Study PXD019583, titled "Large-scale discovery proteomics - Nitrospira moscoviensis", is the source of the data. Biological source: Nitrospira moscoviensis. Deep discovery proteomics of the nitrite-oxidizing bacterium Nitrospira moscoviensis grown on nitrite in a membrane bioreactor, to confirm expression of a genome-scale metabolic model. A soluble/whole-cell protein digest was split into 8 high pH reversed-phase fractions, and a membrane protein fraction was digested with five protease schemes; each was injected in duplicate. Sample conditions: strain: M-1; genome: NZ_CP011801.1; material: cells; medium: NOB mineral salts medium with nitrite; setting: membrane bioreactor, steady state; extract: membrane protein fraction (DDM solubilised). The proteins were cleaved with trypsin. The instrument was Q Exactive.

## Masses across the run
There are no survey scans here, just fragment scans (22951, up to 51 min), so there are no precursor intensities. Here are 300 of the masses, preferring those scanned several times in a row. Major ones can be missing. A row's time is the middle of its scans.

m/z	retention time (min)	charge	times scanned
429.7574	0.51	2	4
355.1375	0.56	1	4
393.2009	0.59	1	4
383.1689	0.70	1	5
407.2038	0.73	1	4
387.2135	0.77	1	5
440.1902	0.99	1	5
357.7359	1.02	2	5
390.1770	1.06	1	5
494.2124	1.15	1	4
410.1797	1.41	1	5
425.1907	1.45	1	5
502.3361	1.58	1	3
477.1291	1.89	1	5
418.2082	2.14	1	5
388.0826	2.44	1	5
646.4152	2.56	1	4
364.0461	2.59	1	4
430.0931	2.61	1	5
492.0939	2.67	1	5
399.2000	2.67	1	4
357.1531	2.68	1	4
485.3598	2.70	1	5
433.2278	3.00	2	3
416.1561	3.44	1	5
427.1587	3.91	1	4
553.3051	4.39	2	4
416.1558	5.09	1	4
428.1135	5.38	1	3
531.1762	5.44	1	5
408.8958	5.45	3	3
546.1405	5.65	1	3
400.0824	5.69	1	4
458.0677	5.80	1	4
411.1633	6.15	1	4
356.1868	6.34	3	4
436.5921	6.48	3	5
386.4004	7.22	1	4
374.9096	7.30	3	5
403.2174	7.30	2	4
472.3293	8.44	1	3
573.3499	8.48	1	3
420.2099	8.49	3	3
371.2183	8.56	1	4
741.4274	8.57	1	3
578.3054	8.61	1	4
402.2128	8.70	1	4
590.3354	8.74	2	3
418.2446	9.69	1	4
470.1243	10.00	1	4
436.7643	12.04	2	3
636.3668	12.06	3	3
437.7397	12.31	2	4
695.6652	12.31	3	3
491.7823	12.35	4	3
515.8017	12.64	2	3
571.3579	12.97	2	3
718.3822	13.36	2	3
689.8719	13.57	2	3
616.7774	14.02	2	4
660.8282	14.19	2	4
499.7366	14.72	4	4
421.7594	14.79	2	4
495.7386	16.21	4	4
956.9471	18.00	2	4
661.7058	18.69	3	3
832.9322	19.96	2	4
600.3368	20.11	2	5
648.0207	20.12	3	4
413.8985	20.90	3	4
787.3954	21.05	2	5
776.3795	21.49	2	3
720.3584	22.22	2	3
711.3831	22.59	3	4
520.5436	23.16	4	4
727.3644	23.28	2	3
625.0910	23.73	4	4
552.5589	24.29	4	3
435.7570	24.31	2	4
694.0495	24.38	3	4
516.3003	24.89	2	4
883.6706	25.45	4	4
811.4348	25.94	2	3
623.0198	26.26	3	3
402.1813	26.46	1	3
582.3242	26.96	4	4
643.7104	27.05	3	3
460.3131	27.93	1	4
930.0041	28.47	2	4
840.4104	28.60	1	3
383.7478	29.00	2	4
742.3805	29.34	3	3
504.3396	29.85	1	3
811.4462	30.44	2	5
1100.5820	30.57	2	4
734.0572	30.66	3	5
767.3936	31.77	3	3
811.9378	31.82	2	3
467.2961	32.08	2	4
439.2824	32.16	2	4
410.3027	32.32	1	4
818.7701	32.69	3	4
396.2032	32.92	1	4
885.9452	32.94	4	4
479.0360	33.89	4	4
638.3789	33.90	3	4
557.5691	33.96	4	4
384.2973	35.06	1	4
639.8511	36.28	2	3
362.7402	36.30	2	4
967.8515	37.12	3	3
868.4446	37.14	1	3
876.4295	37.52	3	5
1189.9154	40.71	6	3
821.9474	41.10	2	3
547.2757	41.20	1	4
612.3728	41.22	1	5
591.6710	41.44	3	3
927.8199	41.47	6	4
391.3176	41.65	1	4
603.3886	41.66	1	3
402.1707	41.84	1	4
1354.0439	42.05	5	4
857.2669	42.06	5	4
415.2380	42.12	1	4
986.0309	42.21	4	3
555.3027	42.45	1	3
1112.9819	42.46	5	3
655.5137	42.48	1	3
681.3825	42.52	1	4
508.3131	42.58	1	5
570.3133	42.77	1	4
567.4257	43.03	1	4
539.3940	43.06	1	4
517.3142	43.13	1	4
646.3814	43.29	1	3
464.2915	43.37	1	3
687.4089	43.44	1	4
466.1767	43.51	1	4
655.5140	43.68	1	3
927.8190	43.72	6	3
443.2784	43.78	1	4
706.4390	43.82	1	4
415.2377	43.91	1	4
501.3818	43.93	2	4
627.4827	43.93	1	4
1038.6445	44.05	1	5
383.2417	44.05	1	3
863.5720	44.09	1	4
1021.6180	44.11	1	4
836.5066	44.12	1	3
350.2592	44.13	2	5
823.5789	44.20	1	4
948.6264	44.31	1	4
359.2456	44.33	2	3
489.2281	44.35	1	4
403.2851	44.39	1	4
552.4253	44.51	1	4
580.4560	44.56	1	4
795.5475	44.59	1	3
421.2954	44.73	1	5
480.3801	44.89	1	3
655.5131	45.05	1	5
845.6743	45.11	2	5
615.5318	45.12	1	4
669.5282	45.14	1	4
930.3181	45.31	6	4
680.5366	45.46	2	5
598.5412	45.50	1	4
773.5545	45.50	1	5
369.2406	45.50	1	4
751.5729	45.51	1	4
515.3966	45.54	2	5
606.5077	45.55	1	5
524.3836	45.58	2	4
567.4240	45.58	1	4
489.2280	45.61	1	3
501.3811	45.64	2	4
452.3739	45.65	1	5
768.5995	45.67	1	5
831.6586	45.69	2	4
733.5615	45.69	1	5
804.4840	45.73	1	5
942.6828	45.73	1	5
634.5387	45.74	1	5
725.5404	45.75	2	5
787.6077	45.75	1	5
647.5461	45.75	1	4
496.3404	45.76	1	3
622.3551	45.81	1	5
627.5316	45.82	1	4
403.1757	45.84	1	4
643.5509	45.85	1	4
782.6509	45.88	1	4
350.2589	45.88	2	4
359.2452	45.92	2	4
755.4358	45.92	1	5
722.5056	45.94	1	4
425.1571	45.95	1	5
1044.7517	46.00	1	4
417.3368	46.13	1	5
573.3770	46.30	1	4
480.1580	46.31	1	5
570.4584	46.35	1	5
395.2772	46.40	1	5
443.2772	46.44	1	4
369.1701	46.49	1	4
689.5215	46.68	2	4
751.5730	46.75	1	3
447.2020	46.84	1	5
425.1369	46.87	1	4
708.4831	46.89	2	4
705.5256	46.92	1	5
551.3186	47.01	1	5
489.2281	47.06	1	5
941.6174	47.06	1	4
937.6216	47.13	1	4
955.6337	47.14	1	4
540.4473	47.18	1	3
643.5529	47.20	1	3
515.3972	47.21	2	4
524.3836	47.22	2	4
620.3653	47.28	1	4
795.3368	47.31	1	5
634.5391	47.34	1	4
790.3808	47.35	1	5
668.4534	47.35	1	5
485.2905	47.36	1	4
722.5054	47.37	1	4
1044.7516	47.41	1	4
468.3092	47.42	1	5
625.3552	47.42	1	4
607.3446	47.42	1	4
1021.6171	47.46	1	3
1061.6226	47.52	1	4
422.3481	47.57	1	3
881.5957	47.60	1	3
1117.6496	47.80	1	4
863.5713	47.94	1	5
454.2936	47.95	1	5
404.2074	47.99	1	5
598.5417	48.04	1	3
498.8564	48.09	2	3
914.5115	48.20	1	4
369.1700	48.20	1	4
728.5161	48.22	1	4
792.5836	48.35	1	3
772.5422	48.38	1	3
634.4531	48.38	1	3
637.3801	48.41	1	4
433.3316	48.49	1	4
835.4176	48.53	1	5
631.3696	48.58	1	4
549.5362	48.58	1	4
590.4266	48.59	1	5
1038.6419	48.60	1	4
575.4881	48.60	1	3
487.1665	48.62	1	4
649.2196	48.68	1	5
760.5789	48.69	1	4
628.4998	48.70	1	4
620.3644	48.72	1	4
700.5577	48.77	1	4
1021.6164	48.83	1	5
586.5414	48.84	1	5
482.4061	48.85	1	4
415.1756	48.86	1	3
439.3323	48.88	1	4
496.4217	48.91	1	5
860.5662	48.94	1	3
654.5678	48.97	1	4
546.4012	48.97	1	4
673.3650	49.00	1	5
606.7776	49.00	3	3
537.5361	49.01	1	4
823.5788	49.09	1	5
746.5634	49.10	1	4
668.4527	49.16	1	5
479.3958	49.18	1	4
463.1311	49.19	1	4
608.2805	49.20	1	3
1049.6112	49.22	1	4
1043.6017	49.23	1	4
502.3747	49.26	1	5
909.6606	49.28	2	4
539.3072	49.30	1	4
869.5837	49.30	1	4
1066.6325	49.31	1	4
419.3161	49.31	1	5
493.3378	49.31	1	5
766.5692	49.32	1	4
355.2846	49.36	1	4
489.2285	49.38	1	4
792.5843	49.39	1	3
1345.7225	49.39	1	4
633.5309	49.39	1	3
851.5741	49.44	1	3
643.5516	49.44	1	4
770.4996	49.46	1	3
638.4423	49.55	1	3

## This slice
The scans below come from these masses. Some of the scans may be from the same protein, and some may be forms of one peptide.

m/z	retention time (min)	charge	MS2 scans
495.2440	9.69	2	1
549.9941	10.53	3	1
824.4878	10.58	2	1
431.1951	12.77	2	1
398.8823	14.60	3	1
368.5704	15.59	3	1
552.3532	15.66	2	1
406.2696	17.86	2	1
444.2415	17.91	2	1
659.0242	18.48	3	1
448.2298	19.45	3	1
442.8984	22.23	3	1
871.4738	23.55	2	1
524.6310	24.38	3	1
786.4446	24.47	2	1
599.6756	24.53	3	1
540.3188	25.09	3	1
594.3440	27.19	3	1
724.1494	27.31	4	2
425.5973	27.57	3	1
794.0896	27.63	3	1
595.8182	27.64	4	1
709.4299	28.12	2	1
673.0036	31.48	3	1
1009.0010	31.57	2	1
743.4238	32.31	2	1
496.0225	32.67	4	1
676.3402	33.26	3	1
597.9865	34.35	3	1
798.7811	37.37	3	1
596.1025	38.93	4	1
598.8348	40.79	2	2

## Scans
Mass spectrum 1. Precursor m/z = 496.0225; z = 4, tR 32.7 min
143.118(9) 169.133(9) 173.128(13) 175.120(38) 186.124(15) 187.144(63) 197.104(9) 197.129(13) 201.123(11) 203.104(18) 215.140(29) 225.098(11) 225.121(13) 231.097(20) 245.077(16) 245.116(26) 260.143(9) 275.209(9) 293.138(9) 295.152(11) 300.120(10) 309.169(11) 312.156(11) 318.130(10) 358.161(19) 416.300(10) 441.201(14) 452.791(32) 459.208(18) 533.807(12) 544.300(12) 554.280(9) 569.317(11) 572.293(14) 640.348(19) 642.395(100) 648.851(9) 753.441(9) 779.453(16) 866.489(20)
Proposed peptide: TLEDLITESLSHPELKR (secure, 99%)
Source protein: Putative Outer membrane protein TolC (NITMOv2_1475, A0A0K2GBF3)
What each peak is: internal-SL-28 173.128; y1 175.120; a2 187.144; internal-SH-28 197.104; b2-18 197.129; internal-SL 201.123; internal-TE-28 203.104; b2 215.140; internal-SH 225.098; internal-TE 231.097; internal-ED 245.077; internal-TES-18 300.120; internal-TES 318.130; internal-LED 358.161; y3 416.300; b4-18 441.201; b4 459.208; y9^2+ 533.807; a5 544.300; b5-18 554.280; b5 572.293; y5 642.395; y11^2+ 648.851; y6 779.453; y7 866.489

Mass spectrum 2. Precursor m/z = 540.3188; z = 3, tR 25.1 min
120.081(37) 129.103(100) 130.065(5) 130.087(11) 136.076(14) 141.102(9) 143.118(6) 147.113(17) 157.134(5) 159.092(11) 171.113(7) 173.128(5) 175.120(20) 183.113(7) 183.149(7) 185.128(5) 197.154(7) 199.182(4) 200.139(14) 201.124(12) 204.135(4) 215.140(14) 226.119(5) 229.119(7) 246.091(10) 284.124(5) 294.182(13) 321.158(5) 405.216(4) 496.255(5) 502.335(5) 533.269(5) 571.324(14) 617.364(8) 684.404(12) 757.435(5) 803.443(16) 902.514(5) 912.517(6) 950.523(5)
Proposed peptide: AKDLIKETALLEFK (probable, 90%)
Source protein: Protein translocase subunit SecD (secD, A0A0K2GGE0)
What each peak is: Imm-F 120.081; y1-18 129.103; y1-17 130.087; y1 147.113; b2-17 183.113; b2 200.139; y2 294.182; y3-18 405.216; y8 950.523

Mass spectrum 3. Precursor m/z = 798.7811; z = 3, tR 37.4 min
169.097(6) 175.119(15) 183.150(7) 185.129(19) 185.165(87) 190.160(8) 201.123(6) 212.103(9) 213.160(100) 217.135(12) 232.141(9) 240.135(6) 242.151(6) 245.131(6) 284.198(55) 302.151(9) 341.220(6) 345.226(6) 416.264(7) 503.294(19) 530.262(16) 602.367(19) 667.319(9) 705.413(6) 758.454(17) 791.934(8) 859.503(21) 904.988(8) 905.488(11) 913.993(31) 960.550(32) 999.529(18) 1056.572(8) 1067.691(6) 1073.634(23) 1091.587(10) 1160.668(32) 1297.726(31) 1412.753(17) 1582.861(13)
Proposed peptide: VLAIGNPFGLDHSLTTGVVSALGR (secure, 99%)
Source protein: Peptidase S1C, HtrA family (NITMOv2_0799, A0A0K2G8P6)
What each peak is: y1 175.119; internal-LA 185.129; a2 185.165; internal-SL 201.123; internal-NP 212.103; b2 213.160; internal-PF-28 217.135; y2 232.141; internal-AIG 242.151; internal-PF 245.131; b3 284.198; internal-PFG 302.151; y3 345.226; y4 416.264; y5 503.294; internal-PFGLD 530.262; y6 602.367; internal-PFGLDH 667.319; y8 758.454; y16^2+ 791.934; y9 859.503; y18-18^2+ 904.988; y18-17^2+ 905.488; y18^2+ 913.993; y10 960.550; y20^2+ 999.529; y11 1073.634; y22^2+ 1091.587; y12 1160.668; y13 1297.726; y14 1412.753; y16 1582.861

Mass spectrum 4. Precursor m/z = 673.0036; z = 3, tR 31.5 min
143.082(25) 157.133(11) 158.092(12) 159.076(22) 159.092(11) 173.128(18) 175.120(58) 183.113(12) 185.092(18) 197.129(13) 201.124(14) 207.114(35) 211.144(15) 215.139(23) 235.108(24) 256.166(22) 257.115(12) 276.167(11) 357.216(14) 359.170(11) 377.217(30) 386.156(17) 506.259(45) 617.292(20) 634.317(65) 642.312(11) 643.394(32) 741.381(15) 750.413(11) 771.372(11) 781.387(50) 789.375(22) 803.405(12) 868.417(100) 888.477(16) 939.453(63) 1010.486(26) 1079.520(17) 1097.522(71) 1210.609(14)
Proposed peptide: AALTTDSFISAASFQETTR (secure, 99%)
Source protein: DNA-directed RNA polymerase subunit beta' (rpoC, A0A0K2G9J9)
What each peak is: b2 143.082; y1-17 158.092; internal-SA 159.076; internal-IS-28 173.128; y1 175.120; internal-IS-18 183.113; internal-LT-18 197.129; internal-IS 201.124; internal-SF-28 207.114; internal-LT 215.139; internal-SF 235.108; b3 256.166; y2 276.167; b4 357.216; y3 377.217; y4 506.259; y5-17 617.292; y5 634.317; b7-18 642.312; y14-18^2+ 771.372; y6 781.387; b8-18 789.375; y7 868.417; y8 939.453; y9 1010.486; y10-18 1079.520; y10 1097.522; y11 1210.609

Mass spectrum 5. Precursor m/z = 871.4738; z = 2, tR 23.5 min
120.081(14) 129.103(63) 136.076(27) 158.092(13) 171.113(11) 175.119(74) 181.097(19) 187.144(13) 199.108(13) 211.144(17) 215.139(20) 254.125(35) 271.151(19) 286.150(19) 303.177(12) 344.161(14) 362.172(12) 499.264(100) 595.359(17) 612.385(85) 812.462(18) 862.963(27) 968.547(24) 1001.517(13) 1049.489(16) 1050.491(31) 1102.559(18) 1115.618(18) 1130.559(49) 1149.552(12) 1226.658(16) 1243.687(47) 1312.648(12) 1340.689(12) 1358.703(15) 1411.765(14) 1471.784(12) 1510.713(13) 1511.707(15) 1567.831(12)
Proposed peptide: NRIDQFGVAEPLVQR (secure, 99%)
Source protein: Protein translocase subunit SecD (secD, A0A0K2GGE0)
What each peak is: Imm-F 120.081; y1-17 158.092; internal-VA 171.113; y1 175.119; internal-PL 211.144; b2-17 254.125; b2 271.151; y2-17 286.150; y2 303.177; b4 499.264; y5-17 595.359; y5 612.385; y7 812.462; precursor-17^2+ 862.963; y9 968.547; b9 1001.517; a10 1102.559; y10 1115.618; b10 1130.559; y11-17 1226.658; y11 1243.687; b12 1340.689; y12 1358.703; y13 1471.784; b14 1567.831

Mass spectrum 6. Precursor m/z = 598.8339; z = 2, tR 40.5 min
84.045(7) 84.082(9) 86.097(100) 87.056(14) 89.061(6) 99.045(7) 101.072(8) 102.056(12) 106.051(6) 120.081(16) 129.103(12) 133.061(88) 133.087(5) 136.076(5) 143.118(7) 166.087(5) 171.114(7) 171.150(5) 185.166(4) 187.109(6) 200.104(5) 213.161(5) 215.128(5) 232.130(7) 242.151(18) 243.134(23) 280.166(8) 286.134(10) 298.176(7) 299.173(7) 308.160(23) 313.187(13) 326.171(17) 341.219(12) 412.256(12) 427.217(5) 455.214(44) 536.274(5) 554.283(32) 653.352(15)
Proposed peptide: [-17.0265]-QTIEVVLQAVN (secure, 99%)
Source protein: Peptidase S1C, HtrA family (NITMOv2_0799, A0A0K2G8P6)
What each peak is: a1 84.045; Imm-L/I 86.097; Imm-N 87.056; Imm-Q 101.072; Imm-E 102.056; y1 133.061; internal-AV-28 143.118; internal-AV 171.114; internal-VL-28 185.166; internal-QA 200.104; internal-VL 213.161; y2 232.130; internal-LQ 242.151; internal-IE 243.134; a3 298.176; internal-QAV 299.173; b3-18 308.160; internal-LQA 313.187; b3 326.171; internal-VLQ 341.219; internal-VLQA 412.256; a4 427.217; b4 455.214; b5-18 536.274; b5 554.283; b6 653.352

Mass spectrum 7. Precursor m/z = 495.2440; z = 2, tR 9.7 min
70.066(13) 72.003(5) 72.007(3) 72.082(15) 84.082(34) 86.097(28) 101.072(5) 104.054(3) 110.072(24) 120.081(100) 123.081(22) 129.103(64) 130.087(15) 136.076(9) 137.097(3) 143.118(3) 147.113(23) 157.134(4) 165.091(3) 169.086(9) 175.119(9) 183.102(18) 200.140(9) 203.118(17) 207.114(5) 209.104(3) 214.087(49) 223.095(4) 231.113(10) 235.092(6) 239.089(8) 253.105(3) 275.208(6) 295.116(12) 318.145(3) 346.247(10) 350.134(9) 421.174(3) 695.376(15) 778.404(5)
Proposed peptide: FM[+15.9949]SFDAKK (secure, 99%)
Source protein: DNA-directed RNA polymerase subunit beta' (rpoC, A0A0K2G9J9)
What each peak is: Imm-K-17 84.082; Imm-M 104.054; Imm-F 120.081; y1-18 129.103; y1-17 130.087; y1 147.113; b2-64 231.113; y2 275.208; b2 295.116; b3-64 318.145; y3 346.247; internal-SFD 350.134; internal-SFDA 421.174; y6 695.376

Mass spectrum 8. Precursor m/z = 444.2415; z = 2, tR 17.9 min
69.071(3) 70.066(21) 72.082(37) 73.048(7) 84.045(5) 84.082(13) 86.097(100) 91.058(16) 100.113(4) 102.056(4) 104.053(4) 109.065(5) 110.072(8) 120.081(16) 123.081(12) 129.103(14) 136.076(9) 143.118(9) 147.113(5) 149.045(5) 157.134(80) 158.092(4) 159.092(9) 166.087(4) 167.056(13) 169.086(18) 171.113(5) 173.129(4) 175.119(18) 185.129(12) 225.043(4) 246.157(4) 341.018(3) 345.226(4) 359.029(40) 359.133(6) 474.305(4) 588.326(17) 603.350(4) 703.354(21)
Proposed peptide: AIDGWVAR (secure, 99%)
Source protein: Protease HtpX (htpX, A0A0K2G9D3)
What each peak is: Imm-V 72.082; Imm-L/I 86.097; internal-VA-28 143.118; a2 157.134; y1-17 158.092; Imm-W 159.092; internal-VA 171.113; y1 175.119; b2 185.129; y2 246.157; y3 345.226; y5 588.326; y6 703.354

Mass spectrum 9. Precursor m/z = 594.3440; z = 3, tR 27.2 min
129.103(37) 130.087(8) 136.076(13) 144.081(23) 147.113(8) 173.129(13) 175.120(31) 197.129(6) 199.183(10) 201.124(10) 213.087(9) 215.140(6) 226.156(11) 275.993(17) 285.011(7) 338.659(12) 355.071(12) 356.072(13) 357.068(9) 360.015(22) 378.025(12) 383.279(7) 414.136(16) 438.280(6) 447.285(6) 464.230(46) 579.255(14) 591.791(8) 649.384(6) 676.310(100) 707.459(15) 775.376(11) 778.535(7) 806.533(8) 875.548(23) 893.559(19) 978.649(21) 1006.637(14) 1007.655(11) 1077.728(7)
Proposed peptide: LIRPGLGVSLVPDSMAR (secure, 99%)
Source protein: Peptidase S1C, HtrA family (NITMOv2_0799, A0A0K2G8P6)
What each peak is: internal-SL-28 173.129; y1 175.120; internal-VP 197.129; a2 199.183; internal-SL 201.124; internal-PD 213.087; y6^2+ 338.659; b3 383.279; b9-18^2+ 438.280; b9^2+ 447.285; y4 464.230; y5 579.255; y6 676.310; b7 707.459; y7 775.376; a8 778.535; b8 806.533; b9-18 875.548; b9 893.559; a10 978.649; b10 1006.637

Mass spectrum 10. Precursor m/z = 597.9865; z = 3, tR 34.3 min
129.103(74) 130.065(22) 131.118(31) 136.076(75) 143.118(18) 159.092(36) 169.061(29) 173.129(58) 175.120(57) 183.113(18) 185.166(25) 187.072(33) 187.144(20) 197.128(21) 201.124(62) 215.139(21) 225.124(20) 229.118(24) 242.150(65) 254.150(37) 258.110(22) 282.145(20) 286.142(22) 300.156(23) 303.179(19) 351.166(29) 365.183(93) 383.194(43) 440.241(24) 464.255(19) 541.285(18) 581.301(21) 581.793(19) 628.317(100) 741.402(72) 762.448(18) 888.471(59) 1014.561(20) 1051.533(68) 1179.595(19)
Proposed peptide: EGLTVLQYFISTHGAR (secure, 99%)
Source protein: DNA-directed RNA polymerase subunit beta' (rpoC, A0A0K2G9J9)
What each peak is: Imm-Y 136.076; b2-18 169.061; internal-TV-28 173.129; y1 175.120; internal-TV-18 183.113; b2 187.072; internal-LT-28 187.144; internal-LT-18 197.128; internal-TV 201.124; internal-LT 215.139; internal-LQ 242.150; b3-18 282.145; b3 300.156; y3 303.179; b4-18 383.194; y4 440.241; y5 541.285; y10-18^2+ 581.301; y10-17^2+ 581.793; y6 628.317; y8 888.471; y10 1179.595

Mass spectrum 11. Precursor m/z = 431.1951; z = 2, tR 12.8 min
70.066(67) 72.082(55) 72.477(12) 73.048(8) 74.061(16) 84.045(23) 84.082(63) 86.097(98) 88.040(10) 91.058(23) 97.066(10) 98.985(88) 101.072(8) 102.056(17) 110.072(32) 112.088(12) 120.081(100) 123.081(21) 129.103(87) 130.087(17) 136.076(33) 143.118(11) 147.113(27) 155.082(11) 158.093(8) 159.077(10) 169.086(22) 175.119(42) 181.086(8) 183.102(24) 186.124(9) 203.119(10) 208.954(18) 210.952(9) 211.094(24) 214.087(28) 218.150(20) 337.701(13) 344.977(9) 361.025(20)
Proposed peptide: FM[+15.9949]SFDAK (probable, 90%)
Source protein: DNA-directed RNA polymerase subunit beta' (rpoC, A0A0K2G9J9)
What each peak is: Imm-K-17 84.082; Imm-D 88.040; Imm-F 120.081; y1-18 129.103; y1-17 130.087; y1 147.113; y2 218.150

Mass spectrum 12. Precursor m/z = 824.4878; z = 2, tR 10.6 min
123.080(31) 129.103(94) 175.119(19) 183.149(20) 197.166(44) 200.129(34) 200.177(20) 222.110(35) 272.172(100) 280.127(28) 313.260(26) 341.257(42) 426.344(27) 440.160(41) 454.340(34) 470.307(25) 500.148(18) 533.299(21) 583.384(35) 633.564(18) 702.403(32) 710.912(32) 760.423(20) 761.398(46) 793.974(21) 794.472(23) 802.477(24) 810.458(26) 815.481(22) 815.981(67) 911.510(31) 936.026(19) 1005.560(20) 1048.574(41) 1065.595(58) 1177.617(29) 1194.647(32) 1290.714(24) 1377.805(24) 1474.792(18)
Proposed peptide: KVIIEHTGQTLRPR (probable, 90%)
Source protein: DNA-directed RNA polymerase subunit beta' (rpoC, A0A0K2G9J9)
What each peak is: y1 175.119; a2 200.177; y2 272.172; a3 313.260; b3 341.257; a4 426.344; b4 454.340; y9^2+ 533.299; b5 583.384; y12-17^2+ 702.403; y12^2+ 710.912; y7-17 810.458; precursor-18^2+ 815.481; precursor-17^2+ 815.981; y8-17 911.510; y9-17 1048.574; y9 1065.595; y10-17 1177.617; y10 1194.647; y11-17 1290.714

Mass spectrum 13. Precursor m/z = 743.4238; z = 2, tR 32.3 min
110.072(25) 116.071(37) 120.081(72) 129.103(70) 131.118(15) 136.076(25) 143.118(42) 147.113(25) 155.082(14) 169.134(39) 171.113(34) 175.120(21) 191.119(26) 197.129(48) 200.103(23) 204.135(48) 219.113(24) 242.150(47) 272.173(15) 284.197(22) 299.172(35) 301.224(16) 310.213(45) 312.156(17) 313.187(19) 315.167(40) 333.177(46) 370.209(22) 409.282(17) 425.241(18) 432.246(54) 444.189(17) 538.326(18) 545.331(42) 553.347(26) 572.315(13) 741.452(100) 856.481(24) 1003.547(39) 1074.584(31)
Proposed peptide: LGIQAFDPVLVEGK (secure, 99%)
Source protein: DNA-directed RNA polymerase subunit beta' (rpoC, A0A0K2G9J9)
What each peak is: Imm-F 120.081; y1-18 129.103; a2 143.118; y1 147.113; internal-PV-28 169.134; b2 171.113; internal-AF-28 191.119; internal-PV 197.129; internal-QA 200.103; y2 204.135; internal-AF 219.113; internal-IQ 242.150; b3 284.197; internal-GIQ 299.172; internal-PVL 310.213; internal-DPV 312.156; internal-IQA 313.187; y3-18 315.167; y3 333.177; internal-GIQA 370.209; internal-PVLV 409.282; internal-DPVL 425.241; y4 432.246; internal-PVLVE 538.326; y5 545.331; y7 741.452; y8 856.481; y9 1003.547; y10 1074.584

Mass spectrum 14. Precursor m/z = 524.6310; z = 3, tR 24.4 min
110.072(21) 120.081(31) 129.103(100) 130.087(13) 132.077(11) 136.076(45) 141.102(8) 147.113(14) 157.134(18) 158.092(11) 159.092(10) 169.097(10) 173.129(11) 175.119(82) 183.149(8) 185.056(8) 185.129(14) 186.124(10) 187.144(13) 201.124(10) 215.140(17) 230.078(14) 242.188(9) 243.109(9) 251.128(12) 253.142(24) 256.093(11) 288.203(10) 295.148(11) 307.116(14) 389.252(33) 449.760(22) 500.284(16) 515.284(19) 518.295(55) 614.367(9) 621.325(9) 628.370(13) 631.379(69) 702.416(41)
Proposed peptide: IKDSAINQALETIR (secure, 99%)
Source protein: Protein translocase subunit SecD (secD, A0A0K2GGE0)
What each peak is: internal-AI-28 157.134; y1-17 158.092; y1 175.119; internal-AI 185.129; y3-18^2+ 186.124; internal-TI-28 187.144; internal-TI 215.140; b2 242.188; internal-NQ 243.109; y2 288.203; y3 389.252; y4-18 500.284; b5 515.284; y4 518.295; b6 628.370; y5 631.379; y6 702.416

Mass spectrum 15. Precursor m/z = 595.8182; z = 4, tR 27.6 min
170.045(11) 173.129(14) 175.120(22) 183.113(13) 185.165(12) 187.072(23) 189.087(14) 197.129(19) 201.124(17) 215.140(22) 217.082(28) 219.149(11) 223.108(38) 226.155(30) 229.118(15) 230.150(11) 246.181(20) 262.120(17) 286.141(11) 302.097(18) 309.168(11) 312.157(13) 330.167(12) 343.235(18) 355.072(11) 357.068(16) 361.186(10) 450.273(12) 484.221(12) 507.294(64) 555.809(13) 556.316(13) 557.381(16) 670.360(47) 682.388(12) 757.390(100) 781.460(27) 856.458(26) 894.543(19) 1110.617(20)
Proposed peptide: KPKEQAVISEIDGEVSYGGFVK (secure, 99%)
Source protein: DNA-directed RNA polymerase subunit beta' (rpoC, A0A0K2G9J9)
What each peak is: internal-IS-28 173.129; internal-IS-18 183.113; internal-GE 187.072; internal-SE-28 189.087; y3^2+ 197.129; internal-IS 201.124; internal-SE 217.082; b2 226.155; internal-ID 229.118; y2 246.181; internal-GGF 262.120; internal-IDG 286.141; internal-DGE 302.097; internal-ISE-18 312.157; internal-ISE 330.167; internal-GGFV 361.186; y4 450.273; y5 507.294; b10^2+ 555.809; y6 670.360; b6 682.388; y7 757.390; b7 781.460; y8 856.458; b8 894.543; b10 1110.617

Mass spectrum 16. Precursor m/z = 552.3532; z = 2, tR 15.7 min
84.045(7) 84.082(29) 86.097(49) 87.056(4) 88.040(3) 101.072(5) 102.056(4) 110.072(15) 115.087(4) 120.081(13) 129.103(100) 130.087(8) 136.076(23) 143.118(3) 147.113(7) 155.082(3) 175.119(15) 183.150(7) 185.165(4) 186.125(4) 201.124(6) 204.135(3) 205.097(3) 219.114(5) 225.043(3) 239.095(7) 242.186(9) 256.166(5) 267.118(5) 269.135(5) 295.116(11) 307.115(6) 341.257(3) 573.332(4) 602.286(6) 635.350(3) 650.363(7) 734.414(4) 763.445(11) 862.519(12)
Proposed peptide: LKVLEAFRK (secure, 99%)
Source protein: DNA-directed RNA polymerase subunit beta' (rpoC, A0A0K2G9J9)
What each peak is: Imm-E-18 84.045; Imm-K-17 84.082; Imm-L/I 86.097; Imm-E 102.056; Imm-F 120.081; y1-18 129.103; y1-17 130.087; y1 147.113; b2 242.186; b3 341.257; y5 650.363; y6 763.445; y7 862.519

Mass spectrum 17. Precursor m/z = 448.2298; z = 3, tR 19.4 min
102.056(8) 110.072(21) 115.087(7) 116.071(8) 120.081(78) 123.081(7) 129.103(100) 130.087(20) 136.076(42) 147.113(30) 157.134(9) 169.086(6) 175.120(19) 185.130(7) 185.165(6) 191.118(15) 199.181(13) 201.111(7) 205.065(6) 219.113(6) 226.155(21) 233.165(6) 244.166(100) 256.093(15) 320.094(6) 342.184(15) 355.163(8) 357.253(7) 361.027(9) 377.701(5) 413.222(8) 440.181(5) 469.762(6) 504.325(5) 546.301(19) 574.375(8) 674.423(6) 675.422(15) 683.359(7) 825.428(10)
Proposed peptide: M[+15.9949]GDVKEYFIPK (secure, 99%)
Source protein: DNA-directed RNA polymerase subunit beta' (rpoC, A0A0K2G9J9)
What each peak is: Imm-E 102.056; Imm-F 120.081; y1-18 129.103; y1-17 130.087; Imm-Y 136.076; y1 147.113; b2 205.065; y2-18 226.155; y2 244.166; b3-64 256.093; b3 320.094; b4-64 355.163; y3 357.253; internal-EYF 440.181; y4 504.325

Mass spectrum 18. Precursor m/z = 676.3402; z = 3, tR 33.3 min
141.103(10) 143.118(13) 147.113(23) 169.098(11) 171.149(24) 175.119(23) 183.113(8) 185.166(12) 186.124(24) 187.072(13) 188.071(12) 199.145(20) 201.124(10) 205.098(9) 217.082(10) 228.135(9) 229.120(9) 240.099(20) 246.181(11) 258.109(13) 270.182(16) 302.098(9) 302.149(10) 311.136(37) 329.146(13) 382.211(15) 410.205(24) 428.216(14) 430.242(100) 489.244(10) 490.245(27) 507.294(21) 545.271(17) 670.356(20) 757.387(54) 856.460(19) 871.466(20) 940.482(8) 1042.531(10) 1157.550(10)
Against scan 15, this peptide measures about 353.24 Da lighter. Shared peaks include scan 15's y2, y5, y6 and y8. Moved by the same mass: scan 15's b6 to 329.146 (b3 here), b7 to 428.216 (b4 here).
Proposed peptide: EQAVISEIDGEVSYGGFVK (secure, 99%)
Source protein: DNA-directed RNA polymerase subunit beta' (rpoC, A0A0K2G9J9)
What each peak is: y1 147.113; internal-IS-18 183.113; internal-GE 187.072; internal-IS 201.124; internal-GF 205.098; internal-SE 217.082; internal-ID 229.120; b2-18 240.099; y2 246.181; b2 258.109; internal-DGE 302.098; b3-18 311.136; b3 329.146; b4-18 410.205; b4 428.216; y5 507.294; y6 670.356; y8 856.460; y18-18^2+ 940.482; y10 1042.531; y11 1157.550

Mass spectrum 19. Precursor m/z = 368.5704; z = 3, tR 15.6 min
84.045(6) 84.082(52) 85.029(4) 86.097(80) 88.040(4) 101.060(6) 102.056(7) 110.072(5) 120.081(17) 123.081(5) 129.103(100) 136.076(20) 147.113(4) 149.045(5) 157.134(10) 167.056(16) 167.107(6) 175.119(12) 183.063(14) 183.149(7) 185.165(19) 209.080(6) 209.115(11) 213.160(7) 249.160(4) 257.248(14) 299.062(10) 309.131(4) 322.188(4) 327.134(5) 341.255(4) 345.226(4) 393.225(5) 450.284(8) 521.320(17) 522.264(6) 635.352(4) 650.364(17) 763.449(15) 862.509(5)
Same neutral mass as scan 16, at another charge and at about the same time. Shared peaks include that scan's b3, y1, y5, y6 and y7.
Proposed peptide: LKVLEAFRK (secure, 99%)
Source protein: DNA-directed RNA polymerase subunit beta' (rpoC, A0A0K2G9J9)
What each peak is: Imm-E-18 84.045; Imm-K-17 84.082; Imm-L/I 86.097; Imm-E 102.056; Imm-F 120.081; y1-18 129.103; y1 147.113; b3 341.255; y3 450.284; y4 521.320; y5 650.364; y6 763.449; y7 862.509

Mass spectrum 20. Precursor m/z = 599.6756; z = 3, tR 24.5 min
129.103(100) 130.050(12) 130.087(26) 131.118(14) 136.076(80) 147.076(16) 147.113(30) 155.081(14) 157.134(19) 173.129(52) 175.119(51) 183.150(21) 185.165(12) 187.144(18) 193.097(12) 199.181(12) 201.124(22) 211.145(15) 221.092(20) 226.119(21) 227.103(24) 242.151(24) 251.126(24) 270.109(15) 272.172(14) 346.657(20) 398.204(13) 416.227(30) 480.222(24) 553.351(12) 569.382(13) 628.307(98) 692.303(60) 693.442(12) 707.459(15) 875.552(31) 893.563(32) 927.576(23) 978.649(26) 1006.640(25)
Against scan 9, this peptide measures about 15.99 Da heavier. Shared peaks include scan 9's b7, b9, b10 and y1. Moved by the same mass, divided by the ion's charge: that scan's y4 to 480.222, y6 to 692.303, y6^2+ to 346.657.
Proposed peptide: LIRPGLGVSLVPDSM[+15.9949]AR (probable, 90%)
Source protein: Peptidase S1C, HtrA family (NITMOv2_0799, A0A0K2G8P6)
What each peak is: y1 175.119; a2 199.181; y6^2+ 346.657; y4-64 416.227; y4 480.222; b11^2+ 553.351; y6-64 628.307; y6 692.303; b7 707.459; b9-18 875.552; b9 893.563; a10 978.649; b10 1006.640

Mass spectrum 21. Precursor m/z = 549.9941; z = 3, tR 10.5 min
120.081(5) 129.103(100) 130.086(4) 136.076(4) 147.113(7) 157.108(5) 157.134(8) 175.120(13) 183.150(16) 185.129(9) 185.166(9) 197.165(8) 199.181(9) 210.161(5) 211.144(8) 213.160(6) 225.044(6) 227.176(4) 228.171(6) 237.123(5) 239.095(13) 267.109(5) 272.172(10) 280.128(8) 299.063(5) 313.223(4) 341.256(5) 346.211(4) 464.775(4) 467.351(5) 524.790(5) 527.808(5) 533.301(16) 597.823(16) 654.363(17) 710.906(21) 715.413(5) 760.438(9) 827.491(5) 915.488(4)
The same neutral mass as scan 12, in a different charge state and at about the same time. The peaks in common include that scan's b3, y1, y2, y9^2+ and y12^2+.
Proposed peptide: KVIIEHTGQTLRPR (secure, 99%)
Source protein: DNA-directed RNA polymerase subunit beta' (rpoC, A0A0K2G9J9)
What each peak is: y1-18 157.108; y1 175.120; b2-18 210.161; b2-17 211.144; b2 228.171; y2 272.172; b3 341.256; y8^2+ 464.775; y9-17^2+ 524.790; y9^2+ 533.301; y10^2+ 597.823; y11^2+ 654.363; y12^2+ 710.906; y13^2+ 760.438; y7 827.491

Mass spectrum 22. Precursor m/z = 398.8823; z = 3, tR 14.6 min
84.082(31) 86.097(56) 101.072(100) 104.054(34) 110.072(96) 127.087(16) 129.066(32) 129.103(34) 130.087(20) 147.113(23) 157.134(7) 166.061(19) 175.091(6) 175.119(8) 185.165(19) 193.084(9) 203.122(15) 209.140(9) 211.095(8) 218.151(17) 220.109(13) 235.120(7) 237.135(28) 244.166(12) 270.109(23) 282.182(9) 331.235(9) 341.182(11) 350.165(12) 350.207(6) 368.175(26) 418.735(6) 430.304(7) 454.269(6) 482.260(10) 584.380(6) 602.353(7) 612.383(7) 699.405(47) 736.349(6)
Proposed peptide: GAMVHPGDVLAK (secure, 99%)
Source protein: DNA-directed RNA polymerase subunit beta' (rpoC, A0A0K2G9J9)
What each peak is: Imm-K-17 84.082; Imm-L/I 86.097; a2 101.072; Imm-M 104.054; Imm-H 110.072; b2 129.066; y1-18 129.103; y1-17 130.087; y1 147.113; internal-VH-28 209.140; y2 218.151; internal-HP 235.120; internal-VH 237.135; internal-PGD 270.109; y3 331.235; y7^2+ 350.207; internal-MVH 368.175; y8^2+ 418.735; y4 430.304; internal-PGDVL 482.260; y6 602.353; y7 699.405

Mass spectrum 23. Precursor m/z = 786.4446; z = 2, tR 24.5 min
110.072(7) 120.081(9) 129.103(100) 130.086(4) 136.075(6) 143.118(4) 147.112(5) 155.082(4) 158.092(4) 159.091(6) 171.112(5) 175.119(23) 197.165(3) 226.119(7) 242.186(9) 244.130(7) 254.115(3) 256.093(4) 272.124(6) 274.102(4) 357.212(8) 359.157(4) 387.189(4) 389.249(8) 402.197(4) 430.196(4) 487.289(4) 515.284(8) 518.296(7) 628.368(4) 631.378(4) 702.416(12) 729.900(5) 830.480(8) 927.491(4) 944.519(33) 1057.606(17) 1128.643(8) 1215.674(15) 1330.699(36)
Same neutral mass as scan 14, at another charge and at about the same time. Recurring here: that scan's b2, b5, b6, y1, y3, y4, y5 and y6.
Proposed peptide: IKDSAINQALETIR (secure, 99%)
Source protein: Protein translocase subunit SecD (secD, A0A0K2GGE0)
What each peak is: y1-17 158.092; y1 175.119; b2 242.186; internal-KD 244.130; internal-DSA-18 256.093; internal-DSA 274.102; b3 357.212; internal-DSAI 387.189; y3 389.249; internal-KDSA 402.197; a5 487.289; b5 515.284; y4 518.296; b6 628.368; y5 631.378; y6 702.416; y13^2+ 729.900; y7 830.480; y8-17 927.491; y8 944.519; y9 1057.606; y10 1128.643; y11 1215.674; y12 1330.699

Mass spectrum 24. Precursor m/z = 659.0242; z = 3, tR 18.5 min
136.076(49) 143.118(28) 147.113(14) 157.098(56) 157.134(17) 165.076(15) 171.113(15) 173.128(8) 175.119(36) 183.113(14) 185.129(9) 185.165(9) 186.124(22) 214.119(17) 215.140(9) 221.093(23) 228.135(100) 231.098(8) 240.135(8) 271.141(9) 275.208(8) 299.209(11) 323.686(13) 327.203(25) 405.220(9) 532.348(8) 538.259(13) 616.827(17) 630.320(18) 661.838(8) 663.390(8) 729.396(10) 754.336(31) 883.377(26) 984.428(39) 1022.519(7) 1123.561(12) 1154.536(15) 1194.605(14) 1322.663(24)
Proposed peptide: unknown

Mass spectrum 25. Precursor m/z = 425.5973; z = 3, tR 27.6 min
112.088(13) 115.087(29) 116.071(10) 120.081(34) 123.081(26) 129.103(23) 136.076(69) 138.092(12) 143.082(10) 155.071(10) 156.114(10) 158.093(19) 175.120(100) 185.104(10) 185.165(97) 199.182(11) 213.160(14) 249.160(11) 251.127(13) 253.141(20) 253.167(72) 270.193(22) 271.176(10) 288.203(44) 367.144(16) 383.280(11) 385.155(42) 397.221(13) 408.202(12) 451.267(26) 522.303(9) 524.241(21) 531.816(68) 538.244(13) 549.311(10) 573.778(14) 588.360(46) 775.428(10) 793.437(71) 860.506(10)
Proposed peptide: VILRPFFNIR (secure, 99%)
Source protein: Putative Response regulator with HD domain (NITMOv2_1447, A0A0K2GAG8)
What each peak is: Imm-R-17 112.088; Imm-F 120.081; y1-17 158.093; y1 175.120; a2 185.165; b2 213.160; y2-18 270.193; y2-17 271.176; y2 288.203; internal-ILR 383.280; y6^2+ 397.221; y8^2+ 531.816; y4 549.311; y9^2+ 588.360; y6 793.437

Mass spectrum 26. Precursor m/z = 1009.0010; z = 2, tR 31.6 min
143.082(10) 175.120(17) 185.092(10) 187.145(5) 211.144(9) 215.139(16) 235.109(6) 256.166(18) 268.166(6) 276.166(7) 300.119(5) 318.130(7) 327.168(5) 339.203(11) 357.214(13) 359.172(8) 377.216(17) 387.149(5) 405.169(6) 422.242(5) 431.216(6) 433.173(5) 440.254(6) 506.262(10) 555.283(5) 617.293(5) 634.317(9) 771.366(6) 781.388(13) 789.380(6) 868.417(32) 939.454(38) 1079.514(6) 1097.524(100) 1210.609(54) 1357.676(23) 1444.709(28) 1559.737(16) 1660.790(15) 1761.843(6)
The same neutral mass as scan 4, in a different charge state and at about the same time. The peaks in common include scan 4's y3, y4, y5, y6, y7, y8, y10 and y11.
Proposed peptide: AALTTDSFISAASFQETTR (secure, 99%)
Source protein: DNA-directed RNA polymerase subunit beta' (rpoC, A0A0K2G9J9)
What each peak is: b2 143.082; y1 175.120; internal-LT-28 187.145; internal-LT 215.139; internal-SF 235.109; b3 256.166; y2 276.166; internal-TTD-18 300.119; internal-TTD 318.130; b4-18 339.203; b4 357.214; y3 377.216; internal-LTTD 431.216; b5-18 440.254; y4 506.262; b6-18 555.283; y5-17 617.293; y5 634.317; y14-18^2+ 771.366; y6 781.388; b8-18 789.380; y7 868.417; y8 939.454; y10-18 1079.514; y10 1097.524; y11 1210.609; y12 1357.676; y13 1444.709; y14 1559.737; y15 1660.790; y16 1761.843

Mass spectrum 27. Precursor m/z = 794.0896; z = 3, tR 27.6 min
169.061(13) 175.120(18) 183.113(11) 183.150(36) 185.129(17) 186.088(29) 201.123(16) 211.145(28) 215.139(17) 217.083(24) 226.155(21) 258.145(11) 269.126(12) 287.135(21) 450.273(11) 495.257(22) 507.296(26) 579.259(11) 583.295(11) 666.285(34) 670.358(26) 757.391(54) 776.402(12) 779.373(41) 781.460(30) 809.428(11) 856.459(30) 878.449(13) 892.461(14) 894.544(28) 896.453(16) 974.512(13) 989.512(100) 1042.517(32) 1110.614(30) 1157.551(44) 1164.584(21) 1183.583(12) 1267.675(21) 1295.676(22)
Same neutral mass as scan 15, in a different charge state and at about the same time. Recurring here: that scan's b7, b8, b10, y4, y5, y6, y7 and y8.
Proposed peptide: KPKEQAVISEIDGEVSYGGFVK (secure, 99%)
Source protein: DNA-directed RNA polymerase subunit beta' (rpoC, A0A0K2G9J9)
What each peak is: b2 226.155; y4 450.273; y5 507.296; y6 670.358; y7 757.391; b7 781.460; y8 856.459; b8 894.544; y10 1042.517; b10 1110.614; y11 1157.551

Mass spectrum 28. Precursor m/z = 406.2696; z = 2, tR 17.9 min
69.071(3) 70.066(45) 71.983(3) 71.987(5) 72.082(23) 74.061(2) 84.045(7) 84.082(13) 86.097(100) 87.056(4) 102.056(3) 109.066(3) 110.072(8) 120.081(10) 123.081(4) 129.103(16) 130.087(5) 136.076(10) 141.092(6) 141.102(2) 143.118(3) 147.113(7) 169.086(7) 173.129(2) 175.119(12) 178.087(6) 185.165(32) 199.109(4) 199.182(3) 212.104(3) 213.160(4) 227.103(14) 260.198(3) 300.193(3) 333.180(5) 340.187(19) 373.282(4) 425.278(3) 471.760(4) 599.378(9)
Proposed peptide: IVPELIK (probable, 90%)
Source protein: Peptidase S1C, HtrA family (NITMOv2_0799, A0A0K2G8P6)
What each peak is: Imm-P 70.066; Imm-V 72.082; Imm-E-18 84.045; Imm-K-17 84.082; Imm-L/I 86.097; Imm-E 102.056; y1-18 129.103; y1-17 130.087; y1 147.113; a2 185.165; internal-PE-28 199.109; b2 213.160; internal-PE 227.103; y2 260.198; y5^2+ 300.193; internal-PEL 340.187; y3 373.282; y5 599.378

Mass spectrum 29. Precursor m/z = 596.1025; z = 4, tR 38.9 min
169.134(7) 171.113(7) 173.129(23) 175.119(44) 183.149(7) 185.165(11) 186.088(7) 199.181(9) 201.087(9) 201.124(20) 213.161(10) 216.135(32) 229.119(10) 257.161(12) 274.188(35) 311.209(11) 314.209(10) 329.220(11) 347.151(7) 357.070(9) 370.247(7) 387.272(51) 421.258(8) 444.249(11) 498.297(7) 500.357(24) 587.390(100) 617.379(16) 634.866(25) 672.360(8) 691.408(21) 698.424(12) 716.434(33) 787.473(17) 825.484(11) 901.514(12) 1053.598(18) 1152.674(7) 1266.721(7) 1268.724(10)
Proposed peptide: SKLDLDLVRVELVNAESLLVR (secure, 99%)
Source protein: Putative Outer membrane protein TolC (NITMOv2_1475, A0A0K2GBF3)
What each peak is: internal-SL-28 173.129; y1 175.119; internal-LV-28 185.165; internal-NA 186.088; internal-AE 201.087; internal-SL 201.124; internal-LV 213.161; b2 216.135; internal-LD 229.119; y2-17 257.161; y2 274.188; b3-18 311.209; internal-SLL 314.209; b3 329.220; y3-17 370.247; y3 387.272; b4 444.249; y4 500.357; y5 587.390; b11^2+ 634.866; b6 672.360; b12^2+ 691.408; y6-18 698.424; y6 716.434; y7 787.473; y8 901.514; b11 1268.724

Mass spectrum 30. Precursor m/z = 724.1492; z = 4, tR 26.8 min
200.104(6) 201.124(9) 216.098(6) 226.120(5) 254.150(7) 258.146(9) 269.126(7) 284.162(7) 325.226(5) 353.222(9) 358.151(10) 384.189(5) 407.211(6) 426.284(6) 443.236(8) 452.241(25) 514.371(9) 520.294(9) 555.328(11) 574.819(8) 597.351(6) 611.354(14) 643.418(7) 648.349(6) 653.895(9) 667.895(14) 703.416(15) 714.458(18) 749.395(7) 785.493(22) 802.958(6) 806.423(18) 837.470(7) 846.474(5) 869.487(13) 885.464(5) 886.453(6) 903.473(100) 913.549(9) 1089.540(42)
Proposed peptide: GRLVEKGEPVGVIAAQSIGEPGTQLTMR (secure, 99%)
Source protein: DNA-directed RNA polymerase subunit beta' (rpoC, A0A0K2G9J9)
What each peak is: internal-AQ 200.104; internal-SI 201.124; internal-QS 216.098; internal-PVG 254.150; internal-EK 258.146; internal-PVGV 353.222; internal-PGTQ 384.189; y3 407.211; b4 426.284; y8-18^2+ 443.236; y8^2+ 452.241; y4 520.294; b5 555.328; b12^2+ 611.354; y5 648.349; b13^2+ 667.895; b14^2+ 703.416; y6 749.395; b16^2+ 802.958; y7 806.423; b17-18^2+ 837.470; b17^2+ 846.474; b8 869.487; y8-18 885.464; y8-17 886.453; y8 903.473; y10 1089.540

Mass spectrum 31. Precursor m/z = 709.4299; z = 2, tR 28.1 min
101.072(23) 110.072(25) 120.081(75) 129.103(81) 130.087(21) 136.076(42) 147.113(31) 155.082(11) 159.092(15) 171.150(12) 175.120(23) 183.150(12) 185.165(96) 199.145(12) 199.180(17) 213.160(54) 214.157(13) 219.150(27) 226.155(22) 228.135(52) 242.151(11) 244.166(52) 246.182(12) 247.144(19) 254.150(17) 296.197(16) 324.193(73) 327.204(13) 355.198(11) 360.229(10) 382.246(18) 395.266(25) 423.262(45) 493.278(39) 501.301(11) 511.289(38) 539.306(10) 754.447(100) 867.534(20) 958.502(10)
Proposed peptide: [-17.0265]-QIVVQLPGVKEPK (secure, 99%)
Source protein: Protein translocase subunit SecD (secD, A0A0K2GGE0)
What each peak is: Imm-Q 101.072; y1-18 129.103; y1-17 130.087; y1 147.113; y2-18 226.155; y2 244.166; internal-PGV 254.150; a3 296.197; b3 324.193; internal-VVQ 327.204; y3-18 355.198; internal-PGVK 382.246; a4 395.266; b4 423.262; y4 501.301; internal-PGVKE 511.289; y7 754.447; y8 867.534

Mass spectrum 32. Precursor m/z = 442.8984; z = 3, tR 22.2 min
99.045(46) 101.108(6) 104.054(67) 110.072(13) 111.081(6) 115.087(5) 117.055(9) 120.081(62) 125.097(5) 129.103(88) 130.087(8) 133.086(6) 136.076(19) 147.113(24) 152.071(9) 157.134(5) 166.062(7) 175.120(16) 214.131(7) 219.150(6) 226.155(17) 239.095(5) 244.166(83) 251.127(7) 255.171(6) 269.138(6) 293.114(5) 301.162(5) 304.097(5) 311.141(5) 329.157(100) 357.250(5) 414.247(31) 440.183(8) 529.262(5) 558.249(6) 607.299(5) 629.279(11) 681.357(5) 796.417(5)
Against scan 17, this peptide measures about 15.99 Da lighter. Recurring here: scan 17's y1, y2 and y3. Shifted by that mass: that scan's b3 to 304.097.
Proposed peptide: MGDVKEYFIPK (secure, 99%)
Source protein: DNA-directed RNA polymerase subunit beta' (rpoC, A0A0K2G9J9)
What each peak is: Imm-K 101.108; Imm-M 104.054; Imm-F 120.081; y1-18 129.103; y1-17 130.087; Imm-Y 136.076; y1 147.113; y2-18 226.155; y2 244.166; b3 304.097; y3 357.250; internal-EYF 440.183

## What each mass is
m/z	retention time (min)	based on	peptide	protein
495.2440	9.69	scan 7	FM[+15.9949]SFDAKK	rpoC
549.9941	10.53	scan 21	KVIIEHTGQTLRPR	rpoC
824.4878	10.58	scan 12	KVIIEHTGQTLRPR	rpoC
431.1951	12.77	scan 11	FM[+15.9949]SFDAK	rpoC
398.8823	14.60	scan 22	GAMVHPGDVLAK	rpoC
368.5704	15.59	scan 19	LKVLEAFRK	rpoC
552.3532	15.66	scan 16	LKVLEAFRK	rpoC
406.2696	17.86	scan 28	IVPELIK	Peptidase S1C, HtrA family (A0A0K2G8P6)
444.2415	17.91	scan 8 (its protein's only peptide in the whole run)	AIDGWVAR	htpX (rests on one peptide)
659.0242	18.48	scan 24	unknown	-
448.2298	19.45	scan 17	M[+15.9949]GDVKEYFIPK	rpoC
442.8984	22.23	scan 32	MGDVKEYFIPK	rpoC
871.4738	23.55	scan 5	NRIDQFGVAEPLVQR	secD
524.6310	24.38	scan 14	IKDSAINQALETIR	secD
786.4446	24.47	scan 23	IKDSAINQALETIR	secD
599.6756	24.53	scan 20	LIRPGLGVSLVPDSM[+15.9949]AR	Peptidase S1C, HtrA family (A0A0K2G8P6)
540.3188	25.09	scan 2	AKDLIKETALLEFK	secD
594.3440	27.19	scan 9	LIRPGLGVSLVPDSMAR	Peptidase S1C, HtrA family (A0A0K2G8P6)
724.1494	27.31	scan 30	GRLVEKGEPVGVIAAQSIGEPGTQLTMR	rpoC
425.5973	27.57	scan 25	VILRPFFNIR	Putative Response regulator with HD domain (A0A0K2GAG8)
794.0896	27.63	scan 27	KPKEQAVISEIDGEVSYGGFVK	rpoC
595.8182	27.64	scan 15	KPKEQAVISEIDGEVSYGGFVK	rpoC
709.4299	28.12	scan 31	[-17.0265]-QIVVQLPGVKEPK	secD
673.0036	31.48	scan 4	AALTTDSFISAASFQETTR	rpoC
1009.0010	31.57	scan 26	AALTTDSFISAASFQETTR	rpoC
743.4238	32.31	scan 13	LGIQAFDPVLVEGK	rpoC
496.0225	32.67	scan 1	TLEDLITESLSHPELKR	Putative Outer membrane protein TolC (A0A0K2GBF3)
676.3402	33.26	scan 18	EQAVISEIDGEVSYGGFVK	rpoC
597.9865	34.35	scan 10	EGLTVLQYFISTHGAR	rpoC
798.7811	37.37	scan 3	VLAIGNPFGLDHSLTTGVVSALGR	Peptidase S1C, HtrA family (A0A0K2G8P6)
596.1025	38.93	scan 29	SKLDLDLVRVELVNAESLLVR	Putative Outer membrane protein TolC (A0A0K2GBF3)
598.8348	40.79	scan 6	[-17.0265]-QTIEVVLQAVN	Peptidase S1C, HtrA family (A0A0K2G8P6)

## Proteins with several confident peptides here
- Scans 1 and 29: 2 peptides of Putative Outer membrane protein TolC (NITMOv2_1475, A0A0K2GBF3). These scans cover residues 197-217 and 255-271 of its 453 residues.
- Scans 2, 5, 14, 23 and 31: 4 peptides of Protein translocase subunit SecD (secD, A0A0K2GGE0). These scans cover residues 148-176, 181-193 and 195-208 of its 547 residues.
- Scans 3, 6, 9, 20 and 28: 4 peptides of Peptidase S1C, HtrA family (NITMOv2_0799, A0A0K2G8P6). These scans cover residues 170-193, 258-264, 268-284 and 362-372 of its 372 residues.
- Scans 4, 7, 10, 11, 12, 13, 15, 16, 17, 18, 19, 21, 22, 26, 27, 30 and 32: 12 peptides of DNA-directed RNA polymerase subunit beta' (rpoC, A0A0K2G9J9). These scans cover residues 222-230, 433-446, 747-762, 888-915, 942-949, 1053-1066, 1102-1113, 1139-1160, 1171-1181 and 1301-1319 of its 1395 residues.